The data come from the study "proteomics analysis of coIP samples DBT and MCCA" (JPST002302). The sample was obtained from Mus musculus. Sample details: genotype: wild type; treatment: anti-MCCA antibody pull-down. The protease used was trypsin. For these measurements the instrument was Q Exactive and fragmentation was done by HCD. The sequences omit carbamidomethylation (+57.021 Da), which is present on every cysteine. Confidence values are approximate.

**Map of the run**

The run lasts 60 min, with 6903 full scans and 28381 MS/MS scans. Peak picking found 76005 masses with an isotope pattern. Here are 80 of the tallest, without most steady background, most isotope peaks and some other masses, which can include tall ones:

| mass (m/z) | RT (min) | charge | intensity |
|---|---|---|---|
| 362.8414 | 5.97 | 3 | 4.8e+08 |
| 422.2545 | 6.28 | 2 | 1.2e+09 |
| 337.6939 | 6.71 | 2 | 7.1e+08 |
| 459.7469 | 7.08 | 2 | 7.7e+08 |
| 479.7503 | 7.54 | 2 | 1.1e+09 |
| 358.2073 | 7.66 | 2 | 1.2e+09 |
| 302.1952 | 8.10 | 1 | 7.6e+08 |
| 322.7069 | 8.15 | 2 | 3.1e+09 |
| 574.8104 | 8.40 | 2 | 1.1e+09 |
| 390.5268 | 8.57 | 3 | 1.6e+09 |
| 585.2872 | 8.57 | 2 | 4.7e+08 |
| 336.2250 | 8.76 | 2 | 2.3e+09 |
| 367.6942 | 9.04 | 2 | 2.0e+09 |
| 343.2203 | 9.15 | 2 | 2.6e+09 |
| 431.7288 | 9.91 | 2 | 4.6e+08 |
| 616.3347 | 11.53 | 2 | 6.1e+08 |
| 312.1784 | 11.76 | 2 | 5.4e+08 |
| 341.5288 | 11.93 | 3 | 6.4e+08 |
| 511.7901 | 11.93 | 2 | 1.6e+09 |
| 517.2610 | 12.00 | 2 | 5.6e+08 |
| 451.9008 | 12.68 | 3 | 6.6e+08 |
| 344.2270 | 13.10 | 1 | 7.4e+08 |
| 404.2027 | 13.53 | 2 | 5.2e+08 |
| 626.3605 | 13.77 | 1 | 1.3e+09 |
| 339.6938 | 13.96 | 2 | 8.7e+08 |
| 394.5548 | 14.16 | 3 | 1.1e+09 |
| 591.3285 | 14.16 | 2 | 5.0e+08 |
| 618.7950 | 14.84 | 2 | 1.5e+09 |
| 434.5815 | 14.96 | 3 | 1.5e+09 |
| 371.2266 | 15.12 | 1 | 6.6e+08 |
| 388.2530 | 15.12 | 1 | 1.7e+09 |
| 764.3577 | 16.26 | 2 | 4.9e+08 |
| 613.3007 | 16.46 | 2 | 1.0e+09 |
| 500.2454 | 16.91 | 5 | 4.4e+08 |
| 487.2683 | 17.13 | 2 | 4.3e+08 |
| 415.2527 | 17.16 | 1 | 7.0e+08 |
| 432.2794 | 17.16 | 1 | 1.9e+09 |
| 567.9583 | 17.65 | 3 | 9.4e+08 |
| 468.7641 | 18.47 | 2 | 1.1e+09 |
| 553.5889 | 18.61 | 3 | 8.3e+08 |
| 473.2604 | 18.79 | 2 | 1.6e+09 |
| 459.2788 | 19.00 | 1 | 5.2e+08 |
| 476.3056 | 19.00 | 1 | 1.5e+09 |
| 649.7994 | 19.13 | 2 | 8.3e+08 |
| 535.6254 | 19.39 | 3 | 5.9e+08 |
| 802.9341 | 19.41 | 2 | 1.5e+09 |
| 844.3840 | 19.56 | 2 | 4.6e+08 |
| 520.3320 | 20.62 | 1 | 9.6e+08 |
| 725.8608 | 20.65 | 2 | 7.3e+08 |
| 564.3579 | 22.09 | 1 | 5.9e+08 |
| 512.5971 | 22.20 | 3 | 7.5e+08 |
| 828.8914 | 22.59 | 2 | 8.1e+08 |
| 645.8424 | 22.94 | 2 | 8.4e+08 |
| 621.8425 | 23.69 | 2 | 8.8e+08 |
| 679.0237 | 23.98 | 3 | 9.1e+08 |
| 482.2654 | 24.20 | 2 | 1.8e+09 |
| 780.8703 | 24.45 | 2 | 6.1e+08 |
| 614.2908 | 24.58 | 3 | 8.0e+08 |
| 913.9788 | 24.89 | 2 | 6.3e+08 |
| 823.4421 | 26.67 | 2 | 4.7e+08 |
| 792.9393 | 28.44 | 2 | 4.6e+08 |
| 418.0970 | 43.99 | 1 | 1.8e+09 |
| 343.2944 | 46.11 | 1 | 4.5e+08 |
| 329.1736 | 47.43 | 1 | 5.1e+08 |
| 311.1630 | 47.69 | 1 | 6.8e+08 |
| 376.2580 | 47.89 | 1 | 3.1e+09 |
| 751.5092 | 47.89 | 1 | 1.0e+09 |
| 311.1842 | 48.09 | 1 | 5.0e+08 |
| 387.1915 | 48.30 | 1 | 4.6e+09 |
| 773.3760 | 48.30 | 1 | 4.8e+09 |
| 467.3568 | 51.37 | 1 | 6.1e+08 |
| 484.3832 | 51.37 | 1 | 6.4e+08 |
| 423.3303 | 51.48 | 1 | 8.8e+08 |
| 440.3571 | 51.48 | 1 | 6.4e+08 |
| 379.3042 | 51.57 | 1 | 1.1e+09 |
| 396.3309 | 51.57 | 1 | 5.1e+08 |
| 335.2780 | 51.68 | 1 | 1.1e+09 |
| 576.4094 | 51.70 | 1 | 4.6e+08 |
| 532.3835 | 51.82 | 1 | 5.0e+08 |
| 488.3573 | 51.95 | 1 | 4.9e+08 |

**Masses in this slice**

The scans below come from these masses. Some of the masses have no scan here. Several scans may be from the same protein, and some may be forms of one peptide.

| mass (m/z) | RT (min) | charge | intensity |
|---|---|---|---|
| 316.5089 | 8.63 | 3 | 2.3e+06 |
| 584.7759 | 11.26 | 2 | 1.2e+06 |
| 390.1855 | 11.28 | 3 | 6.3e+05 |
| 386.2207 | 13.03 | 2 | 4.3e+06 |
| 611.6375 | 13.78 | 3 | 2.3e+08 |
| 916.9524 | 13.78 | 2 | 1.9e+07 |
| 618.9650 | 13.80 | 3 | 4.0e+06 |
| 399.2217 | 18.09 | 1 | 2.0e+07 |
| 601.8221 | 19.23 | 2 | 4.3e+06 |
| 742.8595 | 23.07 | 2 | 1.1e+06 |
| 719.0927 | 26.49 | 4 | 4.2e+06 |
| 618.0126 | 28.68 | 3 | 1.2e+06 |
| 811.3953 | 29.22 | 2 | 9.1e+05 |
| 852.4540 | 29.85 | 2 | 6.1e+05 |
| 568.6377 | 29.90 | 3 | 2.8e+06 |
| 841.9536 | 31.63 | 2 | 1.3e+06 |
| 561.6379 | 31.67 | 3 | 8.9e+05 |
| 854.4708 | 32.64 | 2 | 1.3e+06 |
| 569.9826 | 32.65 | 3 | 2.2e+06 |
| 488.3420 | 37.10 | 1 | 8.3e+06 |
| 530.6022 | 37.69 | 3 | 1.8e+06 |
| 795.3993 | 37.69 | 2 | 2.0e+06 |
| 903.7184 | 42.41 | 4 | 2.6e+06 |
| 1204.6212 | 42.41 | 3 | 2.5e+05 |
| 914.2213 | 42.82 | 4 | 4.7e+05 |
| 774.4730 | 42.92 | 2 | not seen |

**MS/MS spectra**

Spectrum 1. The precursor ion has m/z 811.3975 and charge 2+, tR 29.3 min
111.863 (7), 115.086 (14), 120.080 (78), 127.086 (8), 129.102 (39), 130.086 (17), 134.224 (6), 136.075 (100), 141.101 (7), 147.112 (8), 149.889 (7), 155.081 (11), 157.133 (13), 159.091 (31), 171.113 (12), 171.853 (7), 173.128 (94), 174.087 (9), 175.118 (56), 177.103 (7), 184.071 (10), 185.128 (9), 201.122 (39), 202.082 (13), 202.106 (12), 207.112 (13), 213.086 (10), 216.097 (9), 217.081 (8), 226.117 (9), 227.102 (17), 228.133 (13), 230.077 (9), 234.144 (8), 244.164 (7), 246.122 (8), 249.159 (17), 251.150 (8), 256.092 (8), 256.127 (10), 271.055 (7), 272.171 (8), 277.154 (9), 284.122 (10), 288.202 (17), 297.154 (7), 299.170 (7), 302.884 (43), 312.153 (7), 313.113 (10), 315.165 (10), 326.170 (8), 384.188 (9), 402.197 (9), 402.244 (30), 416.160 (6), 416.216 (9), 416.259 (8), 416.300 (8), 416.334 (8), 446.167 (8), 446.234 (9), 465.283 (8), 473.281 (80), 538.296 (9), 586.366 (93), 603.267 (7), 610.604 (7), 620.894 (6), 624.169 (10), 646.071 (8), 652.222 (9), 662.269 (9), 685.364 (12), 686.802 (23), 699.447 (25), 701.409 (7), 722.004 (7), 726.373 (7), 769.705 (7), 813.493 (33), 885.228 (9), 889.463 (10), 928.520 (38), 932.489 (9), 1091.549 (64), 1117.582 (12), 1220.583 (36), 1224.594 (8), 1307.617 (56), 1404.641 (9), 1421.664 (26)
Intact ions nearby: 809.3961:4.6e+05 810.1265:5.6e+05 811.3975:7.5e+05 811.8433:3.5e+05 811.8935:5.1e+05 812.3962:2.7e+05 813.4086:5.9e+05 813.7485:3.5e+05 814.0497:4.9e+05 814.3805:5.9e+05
Assigned peaks: 157.133 is internal LA-28 | 173.128 is a2 | 174.087 is internal NS-28 | 175.118 is y1 | 184.071 is internal NS-18 | 185.128 is internal LA | 201.122 is b2 | 202.082 is internal NS | 217.081 is internal SE | 228.133 is internal LN | 230.077 is internal DN | 288.202 is y2 | 297.154 is b3-18 | 299.170 is internal LAN | 315.165 is b3 | 384.188 is b4-18 | 402.197 is b4 | 402.244 is y3 | 473.281 is y4 | 586.366 is y5 | 699.447 is y6 | 813.493 is y7 | 928.520 is y8 | 1091.549 is y9 | 1220.583 is y10 | 1307.617 is y11 | 1404.641 is y12-17 | 1421.664 is y12
First choice: SLNSEM(diox)DNILANLR [probable]
Protein: Trifunctional enzyme subunit alpha, mitochondrial (Hadha, Q8BMS1)

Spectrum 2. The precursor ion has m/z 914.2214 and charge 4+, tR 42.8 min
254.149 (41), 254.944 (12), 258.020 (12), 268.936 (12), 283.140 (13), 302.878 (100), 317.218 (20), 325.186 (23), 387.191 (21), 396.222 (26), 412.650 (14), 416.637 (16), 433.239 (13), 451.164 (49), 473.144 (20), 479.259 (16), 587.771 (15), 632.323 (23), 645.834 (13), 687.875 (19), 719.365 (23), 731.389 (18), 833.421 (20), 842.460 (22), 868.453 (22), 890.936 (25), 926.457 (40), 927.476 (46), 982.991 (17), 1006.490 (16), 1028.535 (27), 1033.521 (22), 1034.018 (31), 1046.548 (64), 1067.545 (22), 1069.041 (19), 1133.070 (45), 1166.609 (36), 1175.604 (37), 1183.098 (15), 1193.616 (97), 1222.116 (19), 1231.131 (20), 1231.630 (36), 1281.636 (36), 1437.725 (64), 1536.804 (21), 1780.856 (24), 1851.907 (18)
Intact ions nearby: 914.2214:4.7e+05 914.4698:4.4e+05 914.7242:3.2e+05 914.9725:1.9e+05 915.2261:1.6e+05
Assigned peaks: 254.149 is internal PVG | 317.218 is y3 | 325.186 is internal PVGA | 396.222 is internal PVGAA | 632.323 is y6 | 645.834 is b12^2+ | 719.365 is y14^2+ | 731.389 is y7 | 833.421 is y16^2+ | 842.460 is b8 | 868.453 is y8 | 890.936 is y17^2+ | 926.457 is y18^2+ | 982.991 is y19^2+ | 1028.535 is b10-18 | 1033.521 is y20^2+ | 1034.018 is y20^2+ isotope | 1046.548 is b10 | 1067.545 is y10 | 1069.041 is y21^2+ | 1133.070 is y23^2+ | 1166.609 is y11 | 1175.604 is b11-18 | 1193.616 is b11 | 1222.116 is y25-18^2+ | 1231.131 is y25^2+ | 1231.630 is y25^2+ isotope | 1281.636 is y12 | 1437.725 is y14 | 1536.804 is y15 | 1780.856 is y17 | 1851.907 is y18
First choice: K(ac)LDALTTGFGFPVGAATLADEVGVDVAQHVAEDLGK [likely]; (ac)-KLDALTTGFGFPVGAATLADEVGVDVAQHVAEDLGK [unlikely]
The peaks do not settle the modification site.
Protein: Trifunctional enzyme subunit alpha, mitochondrial (Hadha, Q8BMS1)

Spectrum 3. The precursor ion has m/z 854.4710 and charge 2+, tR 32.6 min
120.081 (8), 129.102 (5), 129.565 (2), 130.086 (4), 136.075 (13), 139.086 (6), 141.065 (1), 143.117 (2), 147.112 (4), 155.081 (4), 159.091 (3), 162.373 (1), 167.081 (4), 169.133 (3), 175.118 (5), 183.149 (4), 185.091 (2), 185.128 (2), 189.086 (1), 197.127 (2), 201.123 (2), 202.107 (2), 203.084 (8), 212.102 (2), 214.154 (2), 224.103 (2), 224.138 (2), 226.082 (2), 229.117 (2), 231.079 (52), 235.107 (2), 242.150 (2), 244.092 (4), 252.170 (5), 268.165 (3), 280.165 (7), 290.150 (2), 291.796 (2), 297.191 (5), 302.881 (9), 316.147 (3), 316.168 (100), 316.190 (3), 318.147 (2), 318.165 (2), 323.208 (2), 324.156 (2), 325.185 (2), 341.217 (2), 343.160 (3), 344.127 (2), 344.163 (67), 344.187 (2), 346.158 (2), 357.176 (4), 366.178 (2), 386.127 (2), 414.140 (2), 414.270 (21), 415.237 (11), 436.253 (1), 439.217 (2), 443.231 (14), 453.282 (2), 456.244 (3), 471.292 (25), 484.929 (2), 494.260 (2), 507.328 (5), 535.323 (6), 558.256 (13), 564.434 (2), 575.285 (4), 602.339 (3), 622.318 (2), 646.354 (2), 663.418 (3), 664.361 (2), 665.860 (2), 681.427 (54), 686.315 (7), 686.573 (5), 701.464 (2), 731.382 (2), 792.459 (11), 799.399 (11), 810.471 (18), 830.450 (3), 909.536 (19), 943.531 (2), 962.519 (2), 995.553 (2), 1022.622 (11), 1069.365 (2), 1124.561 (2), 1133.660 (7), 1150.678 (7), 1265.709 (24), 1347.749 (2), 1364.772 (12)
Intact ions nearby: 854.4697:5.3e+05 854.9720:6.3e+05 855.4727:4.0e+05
Assigned peaks: 129.102 is y1-18 | 130.086 is y1-17 | 147.112 is y1 | 155.081 is internal GP | 201.123 is internal VE-28 | 203.084 is a2 | 212.102 is internal GPG | 214.154 is internal QL-28 | 229.117 is internal VE | 231.079 is b2 | 242.150 is internal QL | 244.092 is internal DQ | 268.165 is internal PLG | 316.168 is a3 | 325.185 is internal LGPG | 341.217 is internal QLV | 343.160 is internal VDQ | 344.163 is b3 | 357.176 is internal DQL | 414.270 is y4 | 415.237 is a4 | 443.231 is b4 | 456.244 is internal LVDQ | 471.292 is y5 | 535.323 is internal PLGPGI | 558.256 is b5 | 681.427 is y7 | 686.315 is b6 | 792.459 is y8-18 | 799.399 is b7 | 810.471 is y8 | 909.536 is y9 | 1022.622 is y10 | 1124.561 is b10 | 1133.660 is y11-17 | 1150.678 is y11 | 1265.709 is y12 | 1347.749 is y13-17 | 1364.772 is y13
First choice: (ac)-MGLVDQLVEPLGPGIK [probable]
Protein: Trifunctional enzyme subunit alpha, mitochondrial (Hadha, Q8BMS1)

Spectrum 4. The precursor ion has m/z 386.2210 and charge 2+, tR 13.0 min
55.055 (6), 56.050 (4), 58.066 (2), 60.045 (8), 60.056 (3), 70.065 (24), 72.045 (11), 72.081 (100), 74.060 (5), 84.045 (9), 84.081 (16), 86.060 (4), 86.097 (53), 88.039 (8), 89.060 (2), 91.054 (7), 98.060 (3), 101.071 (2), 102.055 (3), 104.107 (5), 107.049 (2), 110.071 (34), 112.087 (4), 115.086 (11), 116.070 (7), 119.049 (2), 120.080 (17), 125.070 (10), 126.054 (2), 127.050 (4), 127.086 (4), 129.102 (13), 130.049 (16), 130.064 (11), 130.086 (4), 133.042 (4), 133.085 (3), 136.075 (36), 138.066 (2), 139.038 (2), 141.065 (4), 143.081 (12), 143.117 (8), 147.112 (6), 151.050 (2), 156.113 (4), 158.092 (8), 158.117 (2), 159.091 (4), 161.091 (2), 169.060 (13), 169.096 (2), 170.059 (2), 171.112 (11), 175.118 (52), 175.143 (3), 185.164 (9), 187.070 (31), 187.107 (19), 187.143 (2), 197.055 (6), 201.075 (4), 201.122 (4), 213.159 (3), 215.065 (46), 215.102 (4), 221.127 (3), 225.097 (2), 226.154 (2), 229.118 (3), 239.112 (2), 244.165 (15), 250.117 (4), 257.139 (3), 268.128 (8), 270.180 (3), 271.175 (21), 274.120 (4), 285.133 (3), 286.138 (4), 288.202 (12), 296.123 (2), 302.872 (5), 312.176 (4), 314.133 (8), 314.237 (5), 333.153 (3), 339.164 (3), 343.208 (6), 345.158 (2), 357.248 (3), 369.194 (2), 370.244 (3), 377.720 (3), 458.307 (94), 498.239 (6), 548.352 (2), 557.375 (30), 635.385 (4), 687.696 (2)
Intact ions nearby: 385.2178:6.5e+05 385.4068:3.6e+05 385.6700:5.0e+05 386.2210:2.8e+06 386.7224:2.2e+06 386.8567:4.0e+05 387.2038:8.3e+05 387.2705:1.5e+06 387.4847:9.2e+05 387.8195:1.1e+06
Assigned peaks: 72.045 is a1 | 72.081 is immonium V | 86.097 is immonium L/I | 88.039 is immonium D | 112.087 is immonium R-17 | 143.117 is internal VA-28 | 158.092 is y1-17 | 171.112 is internal VA | 175.118 is y1 | 185.164 is internal VI-28 | 187.070 is a2 | 187.107 is internal DV-28 | 197.055 is b2-18 | 213.159 is internal VI | 215.065 is b2 | 215.102 is internal DV | 270.180 is internal VAV | 271.175 is y2-17 | 286.138 is a3 | 288.202 is y2 | 296.123 is b3-18 | 314.133 is b3 | 370.244 is y3-17 | 458.307 is y4 | 557.375 is y5
First choice: (ac)-GDVAVIR [likely]
Protein: Trifunctional enzyme subunit alpha, mitochondrial (Hadha, Q8BMS1), if the peptide is right

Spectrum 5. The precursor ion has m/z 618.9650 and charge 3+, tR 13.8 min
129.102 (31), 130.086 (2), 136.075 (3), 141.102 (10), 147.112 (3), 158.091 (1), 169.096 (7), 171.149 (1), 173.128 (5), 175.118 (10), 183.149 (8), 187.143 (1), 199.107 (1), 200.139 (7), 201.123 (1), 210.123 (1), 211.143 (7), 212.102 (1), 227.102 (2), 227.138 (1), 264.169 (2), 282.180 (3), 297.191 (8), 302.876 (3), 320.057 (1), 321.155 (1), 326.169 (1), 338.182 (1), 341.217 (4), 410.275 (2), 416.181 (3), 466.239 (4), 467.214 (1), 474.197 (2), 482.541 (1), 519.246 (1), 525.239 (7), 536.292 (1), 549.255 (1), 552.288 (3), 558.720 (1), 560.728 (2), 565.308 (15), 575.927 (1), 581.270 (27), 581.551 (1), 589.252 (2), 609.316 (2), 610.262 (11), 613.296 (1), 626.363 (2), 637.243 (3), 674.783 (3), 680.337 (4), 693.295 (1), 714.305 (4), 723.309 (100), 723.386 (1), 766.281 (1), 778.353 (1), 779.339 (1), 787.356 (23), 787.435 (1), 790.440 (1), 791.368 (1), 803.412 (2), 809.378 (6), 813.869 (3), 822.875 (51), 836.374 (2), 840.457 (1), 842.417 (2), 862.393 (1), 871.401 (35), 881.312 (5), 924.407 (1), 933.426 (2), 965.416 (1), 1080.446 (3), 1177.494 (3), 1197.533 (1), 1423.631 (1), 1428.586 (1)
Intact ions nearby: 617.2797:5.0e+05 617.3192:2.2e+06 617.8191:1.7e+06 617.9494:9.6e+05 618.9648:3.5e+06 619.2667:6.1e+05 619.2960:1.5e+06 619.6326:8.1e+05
Assigned peaks: 136.075 is immonium Y | 141.102 is internal PA-28 | 158.091 is y1-17 | 169.096 is internal PA | 175.118 is y1 | 183.149 is a2 | 200.139 is internal AK | 211.143 is b2 | 264.169 is b3-18 | 282.180 is b3 | 297.191 is internal PAK | 321.155 is y2-17 | 338.182 is y2 | 410.275 is b4 | 466.239 is y3 | 525.239 is y13^3+ | 565.308 is y4 | 581.270 is y15^3+ | 637.243 is internal PE(na)VSSD | 674.783 is y11^2+ | 680.337 is y5 | 714.305 is y12-18^2+ | 723.309 is y12^2+ | 778.353 is y13-18^2+ | 787.356 is y13^2+ | 791.368 is y6-18 | 809.378 is y6 | 813.869 is y14-18^2+ | 822.875 is y14^2+ | 862.393 is y15-18^2+ | 871.401 is y15^2+ | 924.407 is y7 | 1080.446 is y9-18 | 1197.533 is y10 | 1428.586 is y12-17
First choice: LPAKPEVSSDEDVQYR and a sodium ion in place of a proton (+21.982 Da), position not fixed by the fragments [probable]
Protein: Trifunctional enzyme subunit alpha, mitochondrial (Hadha, Q8BMS1)

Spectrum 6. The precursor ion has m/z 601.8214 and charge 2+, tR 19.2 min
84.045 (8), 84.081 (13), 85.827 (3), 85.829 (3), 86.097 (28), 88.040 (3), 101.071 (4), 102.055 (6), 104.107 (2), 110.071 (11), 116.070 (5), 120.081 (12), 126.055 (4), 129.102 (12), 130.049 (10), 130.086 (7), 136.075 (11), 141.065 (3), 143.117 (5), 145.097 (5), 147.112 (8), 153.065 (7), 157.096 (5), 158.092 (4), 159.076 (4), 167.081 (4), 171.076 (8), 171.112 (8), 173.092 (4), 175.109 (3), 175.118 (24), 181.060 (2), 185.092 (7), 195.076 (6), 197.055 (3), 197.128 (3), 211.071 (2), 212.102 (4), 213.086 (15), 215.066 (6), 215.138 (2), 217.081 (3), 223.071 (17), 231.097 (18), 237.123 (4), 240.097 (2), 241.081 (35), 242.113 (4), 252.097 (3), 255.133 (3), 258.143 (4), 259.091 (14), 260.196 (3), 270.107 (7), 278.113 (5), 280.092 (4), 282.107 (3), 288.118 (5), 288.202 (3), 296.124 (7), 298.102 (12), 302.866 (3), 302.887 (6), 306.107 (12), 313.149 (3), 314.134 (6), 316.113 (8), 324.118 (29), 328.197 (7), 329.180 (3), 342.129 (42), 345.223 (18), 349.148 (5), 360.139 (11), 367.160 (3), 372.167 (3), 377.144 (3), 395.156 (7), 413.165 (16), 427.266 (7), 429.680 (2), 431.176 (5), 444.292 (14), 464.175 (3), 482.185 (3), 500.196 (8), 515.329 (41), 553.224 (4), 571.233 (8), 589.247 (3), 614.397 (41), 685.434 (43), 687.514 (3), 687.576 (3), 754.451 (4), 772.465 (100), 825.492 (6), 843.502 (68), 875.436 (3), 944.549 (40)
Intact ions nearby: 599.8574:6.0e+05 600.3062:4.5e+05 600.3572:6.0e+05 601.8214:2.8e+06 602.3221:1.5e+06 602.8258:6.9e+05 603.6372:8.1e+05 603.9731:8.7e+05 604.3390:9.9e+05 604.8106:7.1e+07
Assigned peaks: 86.097 is immonium L/I | 88.040 is immonium D | 129.102 is internal VG-28 | 130.049 is a1 | 141.065 is internal AS-18 | 143.117 is internal AV-28 | 145.097 is internal TA-28 | 157.096 is internal VG | 158.092 is y1-17 | 159.076 is internal AS | 171.112 is internal AV | 173.092 is internal TA | 175.118 is y1 | 231.097 is a2 | 241.081 is b2-18 | 258.143 is internal SAV | 259.091 is b2 | 288.202 is y2 | 328.197 is y3-17 | 329.180 is internal ASAV | 342.129 is b3-18 | 345.223 is y3 | 360.139 is b3 | 413.165 is b4-18 | 427.266 is y4-17 | 431.176 is b4 | 444.292 is y4 | 500.196 is b5-18 | 515.329 is y5 | 571.233 is b6-18 | 589.247 is b6 | 614.397 is y6 | 685.434 is y7 | 754.451 is y8-18 | 772.465 is y8 | 825.492 is y9-18 | 843.502 is y9 | 944.549 is y10
First choice: (ac)-DTTASAVAVGLR [probable]
Protein: Trifunctional enzyme subunit alpha, mitochondrial (Hadha, Q8BMS1)

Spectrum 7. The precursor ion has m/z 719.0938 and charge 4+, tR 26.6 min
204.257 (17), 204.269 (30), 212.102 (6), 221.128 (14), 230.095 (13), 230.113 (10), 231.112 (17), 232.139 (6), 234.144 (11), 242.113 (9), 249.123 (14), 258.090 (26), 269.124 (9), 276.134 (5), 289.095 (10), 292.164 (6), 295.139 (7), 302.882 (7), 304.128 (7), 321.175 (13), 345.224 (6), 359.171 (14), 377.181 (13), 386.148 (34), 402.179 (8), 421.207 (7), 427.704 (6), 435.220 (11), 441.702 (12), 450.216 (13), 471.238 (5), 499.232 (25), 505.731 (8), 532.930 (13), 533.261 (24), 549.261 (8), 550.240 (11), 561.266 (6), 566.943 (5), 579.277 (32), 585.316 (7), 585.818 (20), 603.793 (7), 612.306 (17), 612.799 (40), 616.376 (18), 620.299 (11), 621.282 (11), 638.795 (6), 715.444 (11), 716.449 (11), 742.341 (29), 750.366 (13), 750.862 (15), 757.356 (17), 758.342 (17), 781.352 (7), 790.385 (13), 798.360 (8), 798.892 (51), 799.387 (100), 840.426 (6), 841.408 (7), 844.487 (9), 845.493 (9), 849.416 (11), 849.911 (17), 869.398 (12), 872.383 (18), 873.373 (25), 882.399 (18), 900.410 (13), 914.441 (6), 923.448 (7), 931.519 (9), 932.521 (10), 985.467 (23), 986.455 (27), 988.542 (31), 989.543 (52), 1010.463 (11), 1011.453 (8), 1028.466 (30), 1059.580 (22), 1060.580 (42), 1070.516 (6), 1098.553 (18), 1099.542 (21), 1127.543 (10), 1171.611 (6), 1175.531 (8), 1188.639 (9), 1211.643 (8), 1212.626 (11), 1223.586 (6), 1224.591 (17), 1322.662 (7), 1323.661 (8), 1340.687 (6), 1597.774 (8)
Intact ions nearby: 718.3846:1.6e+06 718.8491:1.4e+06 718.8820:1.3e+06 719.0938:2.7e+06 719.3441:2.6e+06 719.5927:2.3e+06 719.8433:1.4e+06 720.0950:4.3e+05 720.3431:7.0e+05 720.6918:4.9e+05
Assigned peaks: 234.144 is y2 | 292.164 is b2 | 321.175 is y3 | 359.171 is internal TQF-18 | 377.181 is internal TQF | 386.148 is internal PCQ | 402.179 is internal CQL | 421.207 is b3 | 435.220 is y4 | 441.702 is b8-18^2+ | 499.232 is internal PCQL | 505.731 is b9-18^2+ | 532.930 is y14^3+ | 533.261 is y14^3+ isotope | 549.261 is y5 | 561.266 is b5-18 | 579.277 is b5 | 620.299 is y6 | 638.795 is b11^2+ | 742.341 is b6 | 750.366 is y13^2+ | 750.862 is y13^2+ isotope | 757.356 is y7 | 781.352 is b7-18 | 790.385 is y14-17^2+ | 798.892 is y14^2+ | 799.387 is y14^2+ isotope | 849.416 is y15^2+ | 849.911 is y15^2+ isotope | 872.383 is y8 | 882.399 is b8-18 | 900.410 is b8 | 914.441 is y16-17^2+ | 985.467 is y9 | 1010.463 is b9-18 | 1028.466 is b9 | 1098.553 is y10 | 1175.531 is b10 | 1211.643 is y11 | 1322.662 is y12-17 | 1323.661 is y12-17 isotope
First choice: KYESAYGTQFTPCQLLLDHANNSSK isolated at M+1 [likely]; KYESAYGTQFTPCQ(deam)LLLDHANNSSK [unlikely]
Either deamidation, or the instrument picked a heavier isotope.
Protein: Trifunctional enzyme subunit alpha, mitochondrial (Hadha, Q8BMS1)

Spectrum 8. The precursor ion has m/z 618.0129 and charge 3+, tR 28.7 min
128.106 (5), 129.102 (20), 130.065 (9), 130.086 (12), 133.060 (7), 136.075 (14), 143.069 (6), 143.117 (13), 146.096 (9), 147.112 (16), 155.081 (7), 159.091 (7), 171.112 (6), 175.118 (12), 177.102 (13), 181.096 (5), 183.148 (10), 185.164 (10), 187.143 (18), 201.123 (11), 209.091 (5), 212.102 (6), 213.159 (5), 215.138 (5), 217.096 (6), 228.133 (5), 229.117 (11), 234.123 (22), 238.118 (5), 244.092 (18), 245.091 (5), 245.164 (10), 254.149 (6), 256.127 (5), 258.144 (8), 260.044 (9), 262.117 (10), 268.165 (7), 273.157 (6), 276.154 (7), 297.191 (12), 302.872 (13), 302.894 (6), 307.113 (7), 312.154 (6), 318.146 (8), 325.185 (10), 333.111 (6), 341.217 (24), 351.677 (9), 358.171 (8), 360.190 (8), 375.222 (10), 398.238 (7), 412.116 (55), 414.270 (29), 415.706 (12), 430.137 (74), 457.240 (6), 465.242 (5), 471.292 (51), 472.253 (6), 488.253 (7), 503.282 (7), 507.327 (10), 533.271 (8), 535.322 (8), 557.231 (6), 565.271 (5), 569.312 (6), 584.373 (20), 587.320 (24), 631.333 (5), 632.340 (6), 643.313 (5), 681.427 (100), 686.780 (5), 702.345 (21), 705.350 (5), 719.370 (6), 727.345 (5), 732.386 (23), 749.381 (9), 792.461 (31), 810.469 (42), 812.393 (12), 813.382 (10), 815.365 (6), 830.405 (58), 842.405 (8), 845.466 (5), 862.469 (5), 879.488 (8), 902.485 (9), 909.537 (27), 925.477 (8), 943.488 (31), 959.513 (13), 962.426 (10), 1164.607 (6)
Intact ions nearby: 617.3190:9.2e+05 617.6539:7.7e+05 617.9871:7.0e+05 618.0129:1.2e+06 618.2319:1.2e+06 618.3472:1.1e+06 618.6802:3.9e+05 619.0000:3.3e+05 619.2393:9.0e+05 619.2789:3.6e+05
Relative to scan 3, this peptide measures about 144.09 Da heavier. Shared peaks include that scan's y1, y4, y5, y7, y8 and y9. Shifted by that mass: that scan's b3 to 488.253 (b4 here), b4 to 587.320 (b5 here), b5 to 702.345 (b6 here), b6 to 830.405 (b7 here), b7 to 943.488 (b8 here).
Assigned peaks: 129.102 is y1-18 | 130.086 is y1-17 | 143.117 is a1 | 147.112 is y1 | 155.081 is internal GP | 171.112 is b1 | 185.164 is internal LV-28 | 201.123 is internal VE-28 | 212.102 is internal GPG | 213.159 is internal LV | 229.117 is internal VE | 244.092 is internal DQ | 254.149 is b2-64 | 268.165 is internal PLG | 318.146 is b2 | 325.185 is internal LGPG | 341.217 is y7^2+ | 351.677 is b6^2+ | 414.270 is y4 | 415.706 is b7^2+ | 471.292 is y5 | 472.253 is b8^2+ | 488.253 is b4 | 535.322 is internal PLGPGI | 569.312 is b5-18 | 584.373 is y6 | 587.320 is b5 | 681.427 is y7 | 702.345 is b6 | 792.461 is y8-18 | 810.469 is y8 | 812.393 is b7-18 | 813.382 is b7-17 | 830.405 is b7 | 879.488 is b8-64 | 909.537 is y9 | 925.477 is b8-18 | 943.488 is b8
First choice: (ac)-KM(ox)GLVDQLVEPLGPGIK [likely]; K(ac)M(ox)GLVDQLVEPLGPGIK [unlikely]
The peaks do not settle the modification site.
Protein: Trifunctional enzyme subunit alpha, mitochondrial (Hadha, Q8BMS1)
Looks chimeric with: NFGPTGIGFGGLTQQVEK (3+), giving 262.117 is b2 | 276.154 is y2 | 375.222 is y3 | 503.282 is y4 | 732.386 is y6 | 845.466 is y7 | 902.485 is y8 | 959.513 is y9

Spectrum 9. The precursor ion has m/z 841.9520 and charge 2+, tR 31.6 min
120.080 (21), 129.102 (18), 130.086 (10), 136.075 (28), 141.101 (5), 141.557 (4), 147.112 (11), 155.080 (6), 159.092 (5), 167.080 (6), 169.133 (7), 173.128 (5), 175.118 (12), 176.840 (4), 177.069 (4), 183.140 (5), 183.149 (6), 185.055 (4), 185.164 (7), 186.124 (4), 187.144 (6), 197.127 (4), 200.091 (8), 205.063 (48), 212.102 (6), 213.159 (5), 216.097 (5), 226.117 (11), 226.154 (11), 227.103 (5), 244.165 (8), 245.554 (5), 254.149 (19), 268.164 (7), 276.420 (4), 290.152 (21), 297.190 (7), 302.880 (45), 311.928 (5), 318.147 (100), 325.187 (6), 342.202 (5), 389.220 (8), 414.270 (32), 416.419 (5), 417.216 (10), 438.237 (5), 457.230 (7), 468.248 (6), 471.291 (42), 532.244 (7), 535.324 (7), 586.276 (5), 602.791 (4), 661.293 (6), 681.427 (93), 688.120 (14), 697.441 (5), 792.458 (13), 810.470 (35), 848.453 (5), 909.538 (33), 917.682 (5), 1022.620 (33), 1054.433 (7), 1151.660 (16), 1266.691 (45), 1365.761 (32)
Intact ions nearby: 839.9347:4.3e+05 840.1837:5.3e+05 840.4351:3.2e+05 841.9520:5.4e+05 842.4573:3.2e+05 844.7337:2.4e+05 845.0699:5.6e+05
Compared with scan 3, this peptide measures about 25.04 Da lighter. Recurring here: that scan's y1, y4, y5, y7, y8, y9 and y10.
Assigned peaks: 129.102 is y1-18 | 130.086 is y1-17 | 147.112 is y1 | 155.080 is internal GP | 177.069 is a2 | 185.164 is internal LV-28 | 205.063 is b2 | 212.102 is internal GPG | 213.159 is internal LV | 227.103 is internal EP | 254.149 is b3-64 | 268.164 is internal PLG | 290.152 is a3 | 318.147 is b3 | 325.187 is internal LGPG | 342.202 is internal Q(deam)LV | 389.220 is a4 | 414.270 is y4 | 417.216 is b4 | 457.230 is internal LVDQ(deam) | 471.291 is y5 | 532.244 is b5 | 535.324 is internal PLGPGI | 681.427 is y7 | 792.458 is y8-18 | 810.470 is y8 | 909.538 is y9 | 1022.620 is y10 | 1151.660 is y11 | 1266.691 is y12 | 1365.761 is y13
First choice: M(ox)GLVDQ(deam)LVEPLGPGIK [confident]
Protein: Trifunctional enzyme subunit alpha, mitochondrial (Hadha, Q8BMS1)

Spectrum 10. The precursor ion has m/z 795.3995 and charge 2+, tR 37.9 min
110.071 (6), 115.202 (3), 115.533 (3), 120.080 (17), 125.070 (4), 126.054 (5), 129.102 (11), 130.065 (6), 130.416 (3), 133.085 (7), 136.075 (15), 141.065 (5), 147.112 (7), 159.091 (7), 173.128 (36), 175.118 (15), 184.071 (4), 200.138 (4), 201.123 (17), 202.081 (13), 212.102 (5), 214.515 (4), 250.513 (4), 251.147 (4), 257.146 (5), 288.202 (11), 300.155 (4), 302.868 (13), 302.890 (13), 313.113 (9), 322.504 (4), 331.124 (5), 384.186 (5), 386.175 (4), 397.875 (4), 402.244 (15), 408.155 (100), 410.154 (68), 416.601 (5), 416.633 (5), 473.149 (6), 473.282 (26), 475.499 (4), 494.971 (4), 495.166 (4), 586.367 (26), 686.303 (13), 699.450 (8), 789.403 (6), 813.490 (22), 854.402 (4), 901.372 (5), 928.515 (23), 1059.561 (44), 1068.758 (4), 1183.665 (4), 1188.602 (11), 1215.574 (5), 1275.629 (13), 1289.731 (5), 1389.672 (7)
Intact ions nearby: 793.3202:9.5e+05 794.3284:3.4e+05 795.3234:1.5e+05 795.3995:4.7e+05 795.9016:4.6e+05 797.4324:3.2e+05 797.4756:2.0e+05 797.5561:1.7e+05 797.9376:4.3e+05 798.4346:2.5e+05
Against scan 1, the neutral mass is about 32.00 Da lighter. Shared peaks include scan 1's y1, y2, y3, y4, y5, y6, y7 and y8. Moved by the same mass: scan 1's y9 to 1059.561, y10 to 1188.602, y11 to 1275.629, y12 to 1389.672.
Assigned peaks: 173.128 is a2 | 175.118 is y1 | 201.123 is b2 | 288.202 is y2 | 313.113 is internal NSE-18 | 331.124 is internal NSE | 384.186 is b4-18 | 402.244 is y3 | 473.282 is y4 | 586.367 is y5 | 699.450 is y6 | 813.490 is y7 | 928.515 is y8 | 1059.561 is y9 | 1188.602 is y10 | 1275.629 is y11 | 1389.672 is y12
First choice: SLNSEMDNILANLR [confident]
Protein: Trifunctional enzyme subunit alpha, mitochondrial (Hadha, Q8BMS1)

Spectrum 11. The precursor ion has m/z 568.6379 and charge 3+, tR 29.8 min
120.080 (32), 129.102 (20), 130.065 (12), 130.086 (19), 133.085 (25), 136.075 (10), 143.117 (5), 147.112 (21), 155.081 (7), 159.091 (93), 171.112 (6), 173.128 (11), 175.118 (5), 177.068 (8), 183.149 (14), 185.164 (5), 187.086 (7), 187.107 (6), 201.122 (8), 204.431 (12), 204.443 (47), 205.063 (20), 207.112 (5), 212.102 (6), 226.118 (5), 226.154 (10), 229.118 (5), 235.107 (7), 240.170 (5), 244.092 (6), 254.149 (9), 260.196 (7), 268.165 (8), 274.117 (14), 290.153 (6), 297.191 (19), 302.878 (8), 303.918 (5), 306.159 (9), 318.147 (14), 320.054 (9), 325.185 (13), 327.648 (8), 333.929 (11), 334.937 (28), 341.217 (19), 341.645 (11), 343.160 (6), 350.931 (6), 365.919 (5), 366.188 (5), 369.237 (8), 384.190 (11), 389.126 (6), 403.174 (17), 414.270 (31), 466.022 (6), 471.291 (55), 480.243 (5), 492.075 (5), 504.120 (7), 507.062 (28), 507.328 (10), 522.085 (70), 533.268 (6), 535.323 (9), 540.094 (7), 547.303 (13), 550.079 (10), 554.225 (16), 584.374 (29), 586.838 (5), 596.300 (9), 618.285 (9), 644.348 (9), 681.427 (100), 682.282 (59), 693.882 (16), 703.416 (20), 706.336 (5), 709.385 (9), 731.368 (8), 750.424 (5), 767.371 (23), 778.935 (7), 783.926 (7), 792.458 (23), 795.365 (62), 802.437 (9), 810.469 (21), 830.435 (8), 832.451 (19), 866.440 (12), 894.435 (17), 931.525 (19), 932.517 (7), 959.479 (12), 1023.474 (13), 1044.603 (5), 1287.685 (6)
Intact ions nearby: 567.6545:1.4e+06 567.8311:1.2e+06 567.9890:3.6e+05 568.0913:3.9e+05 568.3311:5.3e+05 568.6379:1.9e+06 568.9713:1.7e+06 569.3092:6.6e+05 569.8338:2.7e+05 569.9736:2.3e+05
Against scan 9, this peptide measures about 21.00 Da heavier. Recurring here: that scan's b2, b3, y1, y4, y5, y7 and y8. Shifted by that mass: scan 9's y12 to 1287.685.
Assigned peaks: 129.102 is y1-18 | 130.086 is y1-17 | 147.112 is y1 | 177.068 is a2 | 205.063 is b2 | 212.102 is internal GPG | 254.149 is b3-64 | 260.196 is y2 | 268.165 is internal PLG | 290.153 is a3 | 318.147 is b3 | 325.185 is internal LGPG | 341.217 is y7^2+ | 414.270 is y4 | 471.291 is y5 | 535.323 is internal PLGPGI | 547.303 is parent-64^3+ | 554.225 is b5 | 584.374 is y6 | 618.285 is b6-64 | 644.348 is y12^2+ | 681.427 is y7 | 682.282 is b6 | 693.882 is y13^2+ | 731.368 is b7-64 | 750.424 is y14^2+ | 767.371 is a7 | 778.935 is y15^2+ | 792.458 is y8-18 | 795.365 is b7 | 810.469 is y8 | 830.435 is b8-64 | 866.440 is a8 | 894.435 is b8 | 959.479 is b9-64 | 1023.474 is b9 | 1287.685 is y12
First choice: M(ox)GLVDQLVEPLGPGIK with a sodium ion in place of a proton (+21.982 Da) (unlocalised) [probable]
Protein: Trifunctional enzyme subunit alpha, mitochondrial (Hadha, Q8BMS1)

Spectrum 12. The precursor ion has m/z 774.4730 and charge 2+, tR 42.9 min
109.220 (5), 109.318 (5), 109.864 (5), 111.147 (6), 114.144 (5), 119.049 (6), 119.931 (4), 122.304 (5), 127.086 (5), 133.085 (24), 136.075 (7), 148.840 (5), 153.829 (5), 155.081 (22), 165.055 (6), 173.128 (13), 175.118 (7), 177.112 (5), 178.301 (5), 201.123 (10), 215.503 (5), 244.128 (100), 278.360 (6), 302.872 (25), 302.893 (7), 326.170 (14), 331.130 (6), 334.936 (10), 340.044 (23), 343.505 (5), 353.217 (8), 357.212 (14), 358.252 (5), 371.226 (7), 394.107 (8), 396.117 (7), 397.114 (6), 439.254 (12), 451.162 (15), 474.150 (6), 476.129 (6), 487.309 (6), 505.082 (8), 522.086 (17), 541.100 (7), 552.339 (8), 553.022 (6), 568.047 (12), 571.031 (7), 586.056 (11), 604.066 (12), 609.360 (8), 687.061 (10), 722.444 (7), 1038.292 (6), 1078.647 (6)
Assigned peaks: 173.128 is a2 | 201.123 is b2 | 244.128 is y3 | 326.170 is internal VPE | 353.217 is b4-18 | 357.212 is y4 | 371.226 is b4 | 439.254 is internal PEVL | 552.339 is internal PEVLL | 609.360 is internal PEVLLG | 1078.647 is b11
First choice: TVLGVPEVLLGILPGA [likely]
Protein: Trifunctional enzyme subunit alpha, mitochondrial (Hadha, Q8BMS1), if the peptide is right

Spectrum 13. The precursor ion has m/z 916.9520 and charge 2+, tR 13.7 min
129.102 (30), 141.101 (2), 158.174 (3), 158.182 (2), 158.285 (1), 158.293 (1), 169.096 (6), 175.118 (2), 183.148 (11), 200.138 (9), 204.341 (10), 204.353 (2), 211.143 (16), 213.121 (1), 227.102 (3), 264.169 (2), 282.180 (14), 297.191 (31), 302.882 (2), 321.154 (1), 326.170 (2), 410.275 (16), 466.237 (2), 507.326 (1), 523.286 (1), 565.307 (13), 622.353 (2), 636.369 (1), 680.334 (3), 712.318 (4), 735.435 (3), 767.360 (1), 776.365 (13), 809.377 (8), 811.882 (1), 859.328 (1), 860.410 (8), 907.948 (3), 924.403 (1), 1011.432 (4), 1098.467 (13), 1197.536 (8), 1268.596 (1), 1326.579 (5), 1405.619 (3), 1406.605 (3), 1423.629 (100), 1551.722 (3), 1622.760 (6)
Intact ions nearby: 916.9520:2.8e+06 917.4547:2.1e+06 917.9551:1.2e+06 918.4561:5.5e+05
Against scan 5, this peptide measures about 21.98 Da lighter. Shared peaks include scan 5's b4, y1, y3, y4, y5, y6, y7 and y10. Shifted by that mass, divided by the ion's charge: that scan's y12^2+ to 712.318, y13^2+ to 776.365, y14^2+ to 811.882, y15^2+ to 860.410.
Assigned peaks: 141.101 is internal PA-28 | 169.096 is internal PA | 175.118 is y1 | 183.148 is a2 | 200.138 is internal AK | 211.143 is b2 | 227.102 is internal PE | 264.169 is b3-18 | 282.180 is b3 | 297.191 is internal PAK | 321.154 is y2-17 | 326.170 is internal PEV | 410.275 is b4 | 466.237 is y3 | 507.326 is b5 | 523.286 is internal PAKPE | 565.307 is y4 | 622.353 is internal PAKPEV | 636.369 is b6 | 680.334 is y5 | 712.318 is y12^2+ | 735.435 is b7 | 767.360 is y13-18^2+ | 776.365 is y13^2+ | 809.377 is y6 | 811.882 is y14^2+ | 860.410 is y15^2+ | 907.948 is parent-18^2+ | 924.403 is y7 | 1011.432 is y8 | 1098.467 is y9 | 1197.536 is y10 | 1268.596 is b12 | 1326.579 is y11 | 1405.619 is y12-18 | 1406.605 is y12-17 | 1423.629 is y12 | 1551.722 is y13 | 1622.760 is y14
First choice: LPAKPEVSSDEDVQYR [confident]
Protein: Trifunctional enzyme subunit alpha, mitochondrial (Hadha, Q8BMS1)

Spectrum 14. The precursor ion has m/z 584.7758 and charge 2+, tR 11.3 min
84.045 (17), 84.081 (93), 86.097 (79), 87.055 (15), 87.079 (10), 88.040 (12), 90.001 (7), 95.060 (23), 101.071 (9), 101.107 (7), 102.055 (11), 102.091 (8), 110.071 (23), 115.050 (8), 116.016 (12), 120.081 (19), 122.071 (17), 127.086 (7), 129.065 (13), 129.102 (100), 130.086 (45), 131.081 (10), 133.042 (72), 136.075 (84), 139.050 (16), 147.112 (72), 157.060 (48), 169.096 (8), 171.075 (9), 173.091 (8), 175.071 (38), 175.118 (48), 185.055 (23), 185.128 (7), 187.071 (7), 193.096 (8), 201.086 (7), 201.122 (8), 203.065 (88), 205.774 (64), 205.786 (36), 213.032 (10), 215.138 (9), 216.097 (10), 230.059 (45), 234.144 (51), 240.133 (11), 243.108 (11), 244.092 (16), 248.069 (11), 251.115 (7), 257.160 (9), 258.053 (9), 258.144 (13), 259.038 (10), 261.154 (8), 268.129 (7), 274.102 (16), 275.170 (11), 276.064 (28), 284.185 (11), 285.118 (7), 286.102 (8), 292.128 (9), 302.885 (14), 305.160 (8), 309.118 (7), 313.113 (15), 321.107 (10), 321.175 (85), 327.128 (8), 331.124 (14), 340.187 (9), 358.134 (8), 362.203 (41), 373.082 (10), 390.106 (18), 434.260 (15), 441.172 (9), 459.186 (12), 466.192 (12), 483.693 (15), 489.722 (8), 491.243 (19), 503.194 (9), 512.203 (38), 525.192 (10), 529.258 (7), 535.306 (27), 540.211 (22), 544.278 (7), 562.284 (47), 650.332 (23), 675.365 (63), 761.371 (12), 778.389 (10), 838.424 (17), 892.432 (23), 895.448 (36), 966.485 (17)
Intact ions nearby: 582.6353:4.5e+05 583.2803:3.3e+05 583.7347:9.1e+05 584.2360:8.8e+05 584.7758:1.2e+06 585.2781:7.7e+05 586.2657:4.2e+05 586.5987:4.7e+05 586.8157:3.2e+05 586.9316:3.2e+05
Assigned peaks: 84.045 is immonium E-18 | 84.081 is immonium K-17 | 86.097 is immonium L/I | 88.040 is immonium D | 101.071 is immonium Q | 101.107 is immonium K | 102.055 is immonium E | 129.102 is y1-18 | 130.086 is y1-17 | 136.075 is immonium Y | 147.112 is y1 | 175.071 is a2 | 185.055 is b2-18 | 203.065 is b2 | 244.092 is internal DAG | 257.160 is y2-18 | 258.144 is y2-17 | 274.102 is b3 | 275.170 is y2 | 292.128 is internal AGY | 313.113 is b4-18 | 331.124 is b4 | 362.203 is y3 | 491.243 is y4 | 562.284 is y5 | 675.365 is y6 | 838.424 is y7 | 895.448 is y8 | 966.485 is y9
First choice: SDAGYLAESQK [confident]
Protein: Trifunctional enzyme subunit alpha, mitochondrial (Hadha, Q8BMS1)

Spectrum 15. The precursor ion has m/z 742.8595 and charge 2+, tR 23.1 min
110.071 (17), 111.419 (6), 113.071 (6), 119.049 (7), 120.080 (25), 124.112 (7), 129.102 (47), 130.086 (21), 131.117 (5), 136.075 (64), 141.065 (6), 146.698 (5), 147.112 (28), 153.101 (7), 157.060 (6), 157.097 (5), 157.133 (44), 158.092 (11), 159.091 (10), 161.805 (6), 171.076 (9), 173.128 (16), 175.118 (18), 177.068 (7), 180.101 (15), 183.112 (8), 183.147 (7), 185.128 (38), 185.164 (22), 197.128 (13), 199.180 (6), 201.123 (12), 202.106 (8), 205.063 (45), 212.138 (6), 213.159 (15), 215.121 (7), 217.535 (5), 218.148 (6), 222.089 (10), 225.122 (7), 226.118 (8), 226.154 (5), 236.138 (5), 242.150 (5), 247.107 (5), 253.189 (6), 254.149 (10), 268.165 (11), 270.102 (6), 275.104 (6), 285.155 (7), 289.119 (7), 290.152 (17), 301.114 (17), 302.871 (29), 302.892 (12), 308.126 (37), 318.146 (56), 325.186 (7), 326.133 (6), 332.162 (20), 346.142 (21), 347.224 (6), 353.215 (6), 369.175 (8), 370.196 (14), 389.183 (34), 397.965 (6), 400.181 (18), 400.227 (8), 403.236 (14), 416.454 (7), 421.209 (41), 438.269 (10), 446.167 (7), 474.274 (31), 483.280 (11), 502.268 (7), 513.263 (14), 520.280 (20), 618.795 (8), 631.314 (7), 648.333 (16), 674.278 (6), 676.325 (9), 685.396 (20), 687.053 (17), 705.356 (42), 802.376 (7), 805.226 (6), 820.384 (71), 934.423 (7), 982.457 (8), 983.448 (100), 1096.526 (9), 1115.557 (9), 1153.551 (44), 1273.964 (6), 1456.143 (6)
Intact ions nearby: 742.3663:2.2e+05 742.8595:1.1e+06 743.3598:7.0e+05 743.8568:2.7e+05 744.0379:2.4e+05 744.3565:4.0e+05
Assigned peaks: 129.102 is y1-18 | 130.086 is y1-17 | 136.075 is immonium Y | 147.112 is y1 | 157.133 is a2 | 185.128 is b2 | 268.165 is b3-64 | 318.146 is internal LM(ox)G | 325.186 is b4-64 | 332.162 is b3 | 389.183 is b4 | 438.269 is b5-64 | 474.274 is a5 | 502.268 is b5 | 631.314 is y5-17 | 648.333 is y5 | 705.356 is y6 | 820.384 is y7 | 983.448 is y8 | 1096.526 is y9 | 1153.551 is y10
First choice: ALM(ox)GLYN(deam)GQ(deam)VLCK [probable]
Protein: Trifunctional enzyme subunit alpha, mitochondrial (Hadha, Q8BMS1)

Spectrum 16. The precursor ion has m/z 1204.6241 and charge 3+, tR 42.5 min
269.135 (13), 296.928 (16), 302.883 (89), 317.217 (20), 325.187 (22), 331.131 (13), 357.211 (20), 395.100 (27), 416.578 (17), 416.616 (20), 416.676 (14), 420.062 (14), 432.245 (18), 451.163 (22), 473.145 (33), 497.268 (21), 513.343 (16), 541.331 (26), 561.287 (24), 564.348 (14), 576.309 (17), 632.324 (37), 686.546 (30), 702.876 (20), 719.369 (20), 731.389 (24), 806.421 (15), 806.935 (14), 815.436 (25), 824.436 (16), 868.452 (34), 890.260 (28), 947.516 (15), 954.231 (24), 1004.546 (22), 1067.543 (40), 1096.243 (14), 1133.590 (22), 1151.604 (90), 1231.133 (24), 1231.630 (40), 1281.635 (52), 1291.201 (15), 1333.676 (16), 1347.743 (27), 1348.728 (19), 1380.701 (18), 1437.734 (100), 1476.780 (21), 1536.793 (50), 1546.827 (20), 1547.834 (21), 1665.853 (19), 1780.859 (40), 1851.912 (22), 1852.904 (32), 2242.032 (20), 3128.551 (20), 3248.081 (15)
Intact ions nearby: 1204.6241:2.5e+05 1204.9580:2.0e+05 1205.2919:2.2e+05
Assigned peaks: 317.217 is y3 | 325.187 is internal PVGA | 357.211 is b3 | 432.245 is y4 | 497.268 is internal PVGAAT | 541.331 is b5 | 561.287 is y5 | 576.309 is b11^2+ | 632.324 is y6 | 702.876 is b14^2+ | 719.369 is y14^2+ | 731.389 is y7 | 815.436 is b17-18^2+ | 824.436 is b17^2+ | 868.452 is y8 | 947.516 is b9 | 1004.546 is b10 | 1067.543 is y10 | 1133.590 is b11-18 | 1151.604 is b11 | 1231.133 is y25^2+ | 1231.630 is b12-17 | 1281.635 is y12 | 1347.743 is b13 | 1380.701 is y13 | 1437.734 is y14 | 1536.793 is y15 | 1546.827 is b16 | 1547.834 is b16 isotope | 1665.853 is y16 | 1780.859 is y17 | 1851.912 is y18 | 1852.904 is y18 isotope
First choice: KLDALTTGFGFPVGAATLADEVGVDVAQHVAEDLGK [confident]
Protein: Trifunctional enzyme subunit alpha, mitochondrial (Hadha, Q8BMS1)

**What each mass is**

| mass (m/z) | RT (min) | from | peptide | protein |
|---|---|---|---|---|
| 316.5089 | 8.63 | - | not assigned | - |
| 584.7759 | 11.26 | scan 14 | SDAGYLAESQK | Hadha |
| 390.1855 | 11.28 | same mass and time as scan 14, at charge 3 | SDAGYLAESQK | Hadha |
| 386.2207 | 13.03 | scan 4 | (ac)-GDVAVIR (uncertain) | Hadha, if the peptide is right |
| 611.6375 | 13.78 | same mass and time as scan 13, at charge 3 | LPAKPEVSSDEDVQYR | Hadha |
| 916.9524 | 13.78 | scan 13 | LPAKPEVSSDEDVQYR | Hadha |
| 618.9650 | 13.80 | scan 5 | LPAKPEVSSDEDVQYR with a sodium ion in place of a proton (+21.982 Da) (unlocalised) | Hadha |
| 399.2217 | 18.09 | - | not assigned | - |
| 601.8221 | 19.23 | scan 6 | (ac)-DTTASAVAVGLR | Hadha |
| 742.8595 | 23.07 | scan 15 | ALM(ox)GLYN(deam)GQ(deam)VLCK | Hadha |
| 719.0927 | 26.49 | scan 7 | KYESAYGTQFTPCQLLLDHANNSSK isolated at M+1 (uncertain) | Hadha |
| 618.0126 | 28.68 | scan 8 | (ac)-KM(ox)GLVDQLVEPLGPGIK (site uncertain) | Hadha |
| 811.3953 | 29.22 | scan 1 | SLNSEM(diox)DNILANLR | Hadha |
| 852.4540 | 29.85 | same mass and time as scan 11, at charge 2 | M(ox)GLVDQLVEPLGPGIK with a sodium ion in place of a proton (+21.982 Da) (unlocalised) | Hadha |
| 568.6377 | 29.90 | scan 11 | M(ox)GLVDQLVEPLGPGIK, carrying a sodium ion in place of a proton (+21.982 Da) at an undetermined site | Hadha |
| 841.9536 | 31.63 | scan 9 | M(ox)GLVDQ(deam)LVEPLGPGIK | Hadha |
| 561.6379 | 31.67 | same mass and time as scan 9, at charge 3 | M(ox)GLVDQ(deam)LVEPLGPGIK | Hadha |
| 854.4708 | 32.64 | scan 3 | (ac)-MGLVDQLVEPLGPGIK | Hadha |
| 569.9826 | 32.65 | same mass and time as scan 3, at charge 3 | (ac)-MGLVDQLVEPLGPGIK | Hadha |
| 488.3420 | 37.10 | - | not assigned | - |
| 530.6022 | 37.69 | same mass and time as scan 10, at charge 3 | SLNSEMDNILANLR | Hadha |
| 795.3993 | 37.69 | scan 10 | SLNSEMDNILANLR | Hadha |
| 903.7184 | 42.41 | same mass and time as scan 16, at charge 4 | KLDALTTGFGFPVGAATLADEVGVDVAQHVAEDLGK | Hadha |
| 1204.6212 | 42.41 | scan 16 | KLDALTTGFGFPVGAATLADEVGVDVAQHVAEDLGK | Hadha |
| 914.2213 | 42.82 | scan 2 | K(ac)LDALTTGFGFPVGAATLADEVGVDVAQHVAEDLGK (site uncertain) | Hadha |
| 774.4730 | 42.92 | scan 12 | TVLGVPEVLLGILPGA (uncertain) | Hadha, if the peptide is right |

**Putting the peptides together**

- Scans 1, 2, 3, 5, 6, 7, 8, 9, 10, 11, 13, 14, 15 and 16: 9 peptides of Trifunctional enzyme subunit alpha, mitochondrial (Hadha, Q8BMS1). These scans cover residues 214-230, 316-326, 338-350, 520-531, 570-605, 647-676 and 735-759 of its 763 residues. Scans 4 and 12 may belong here too.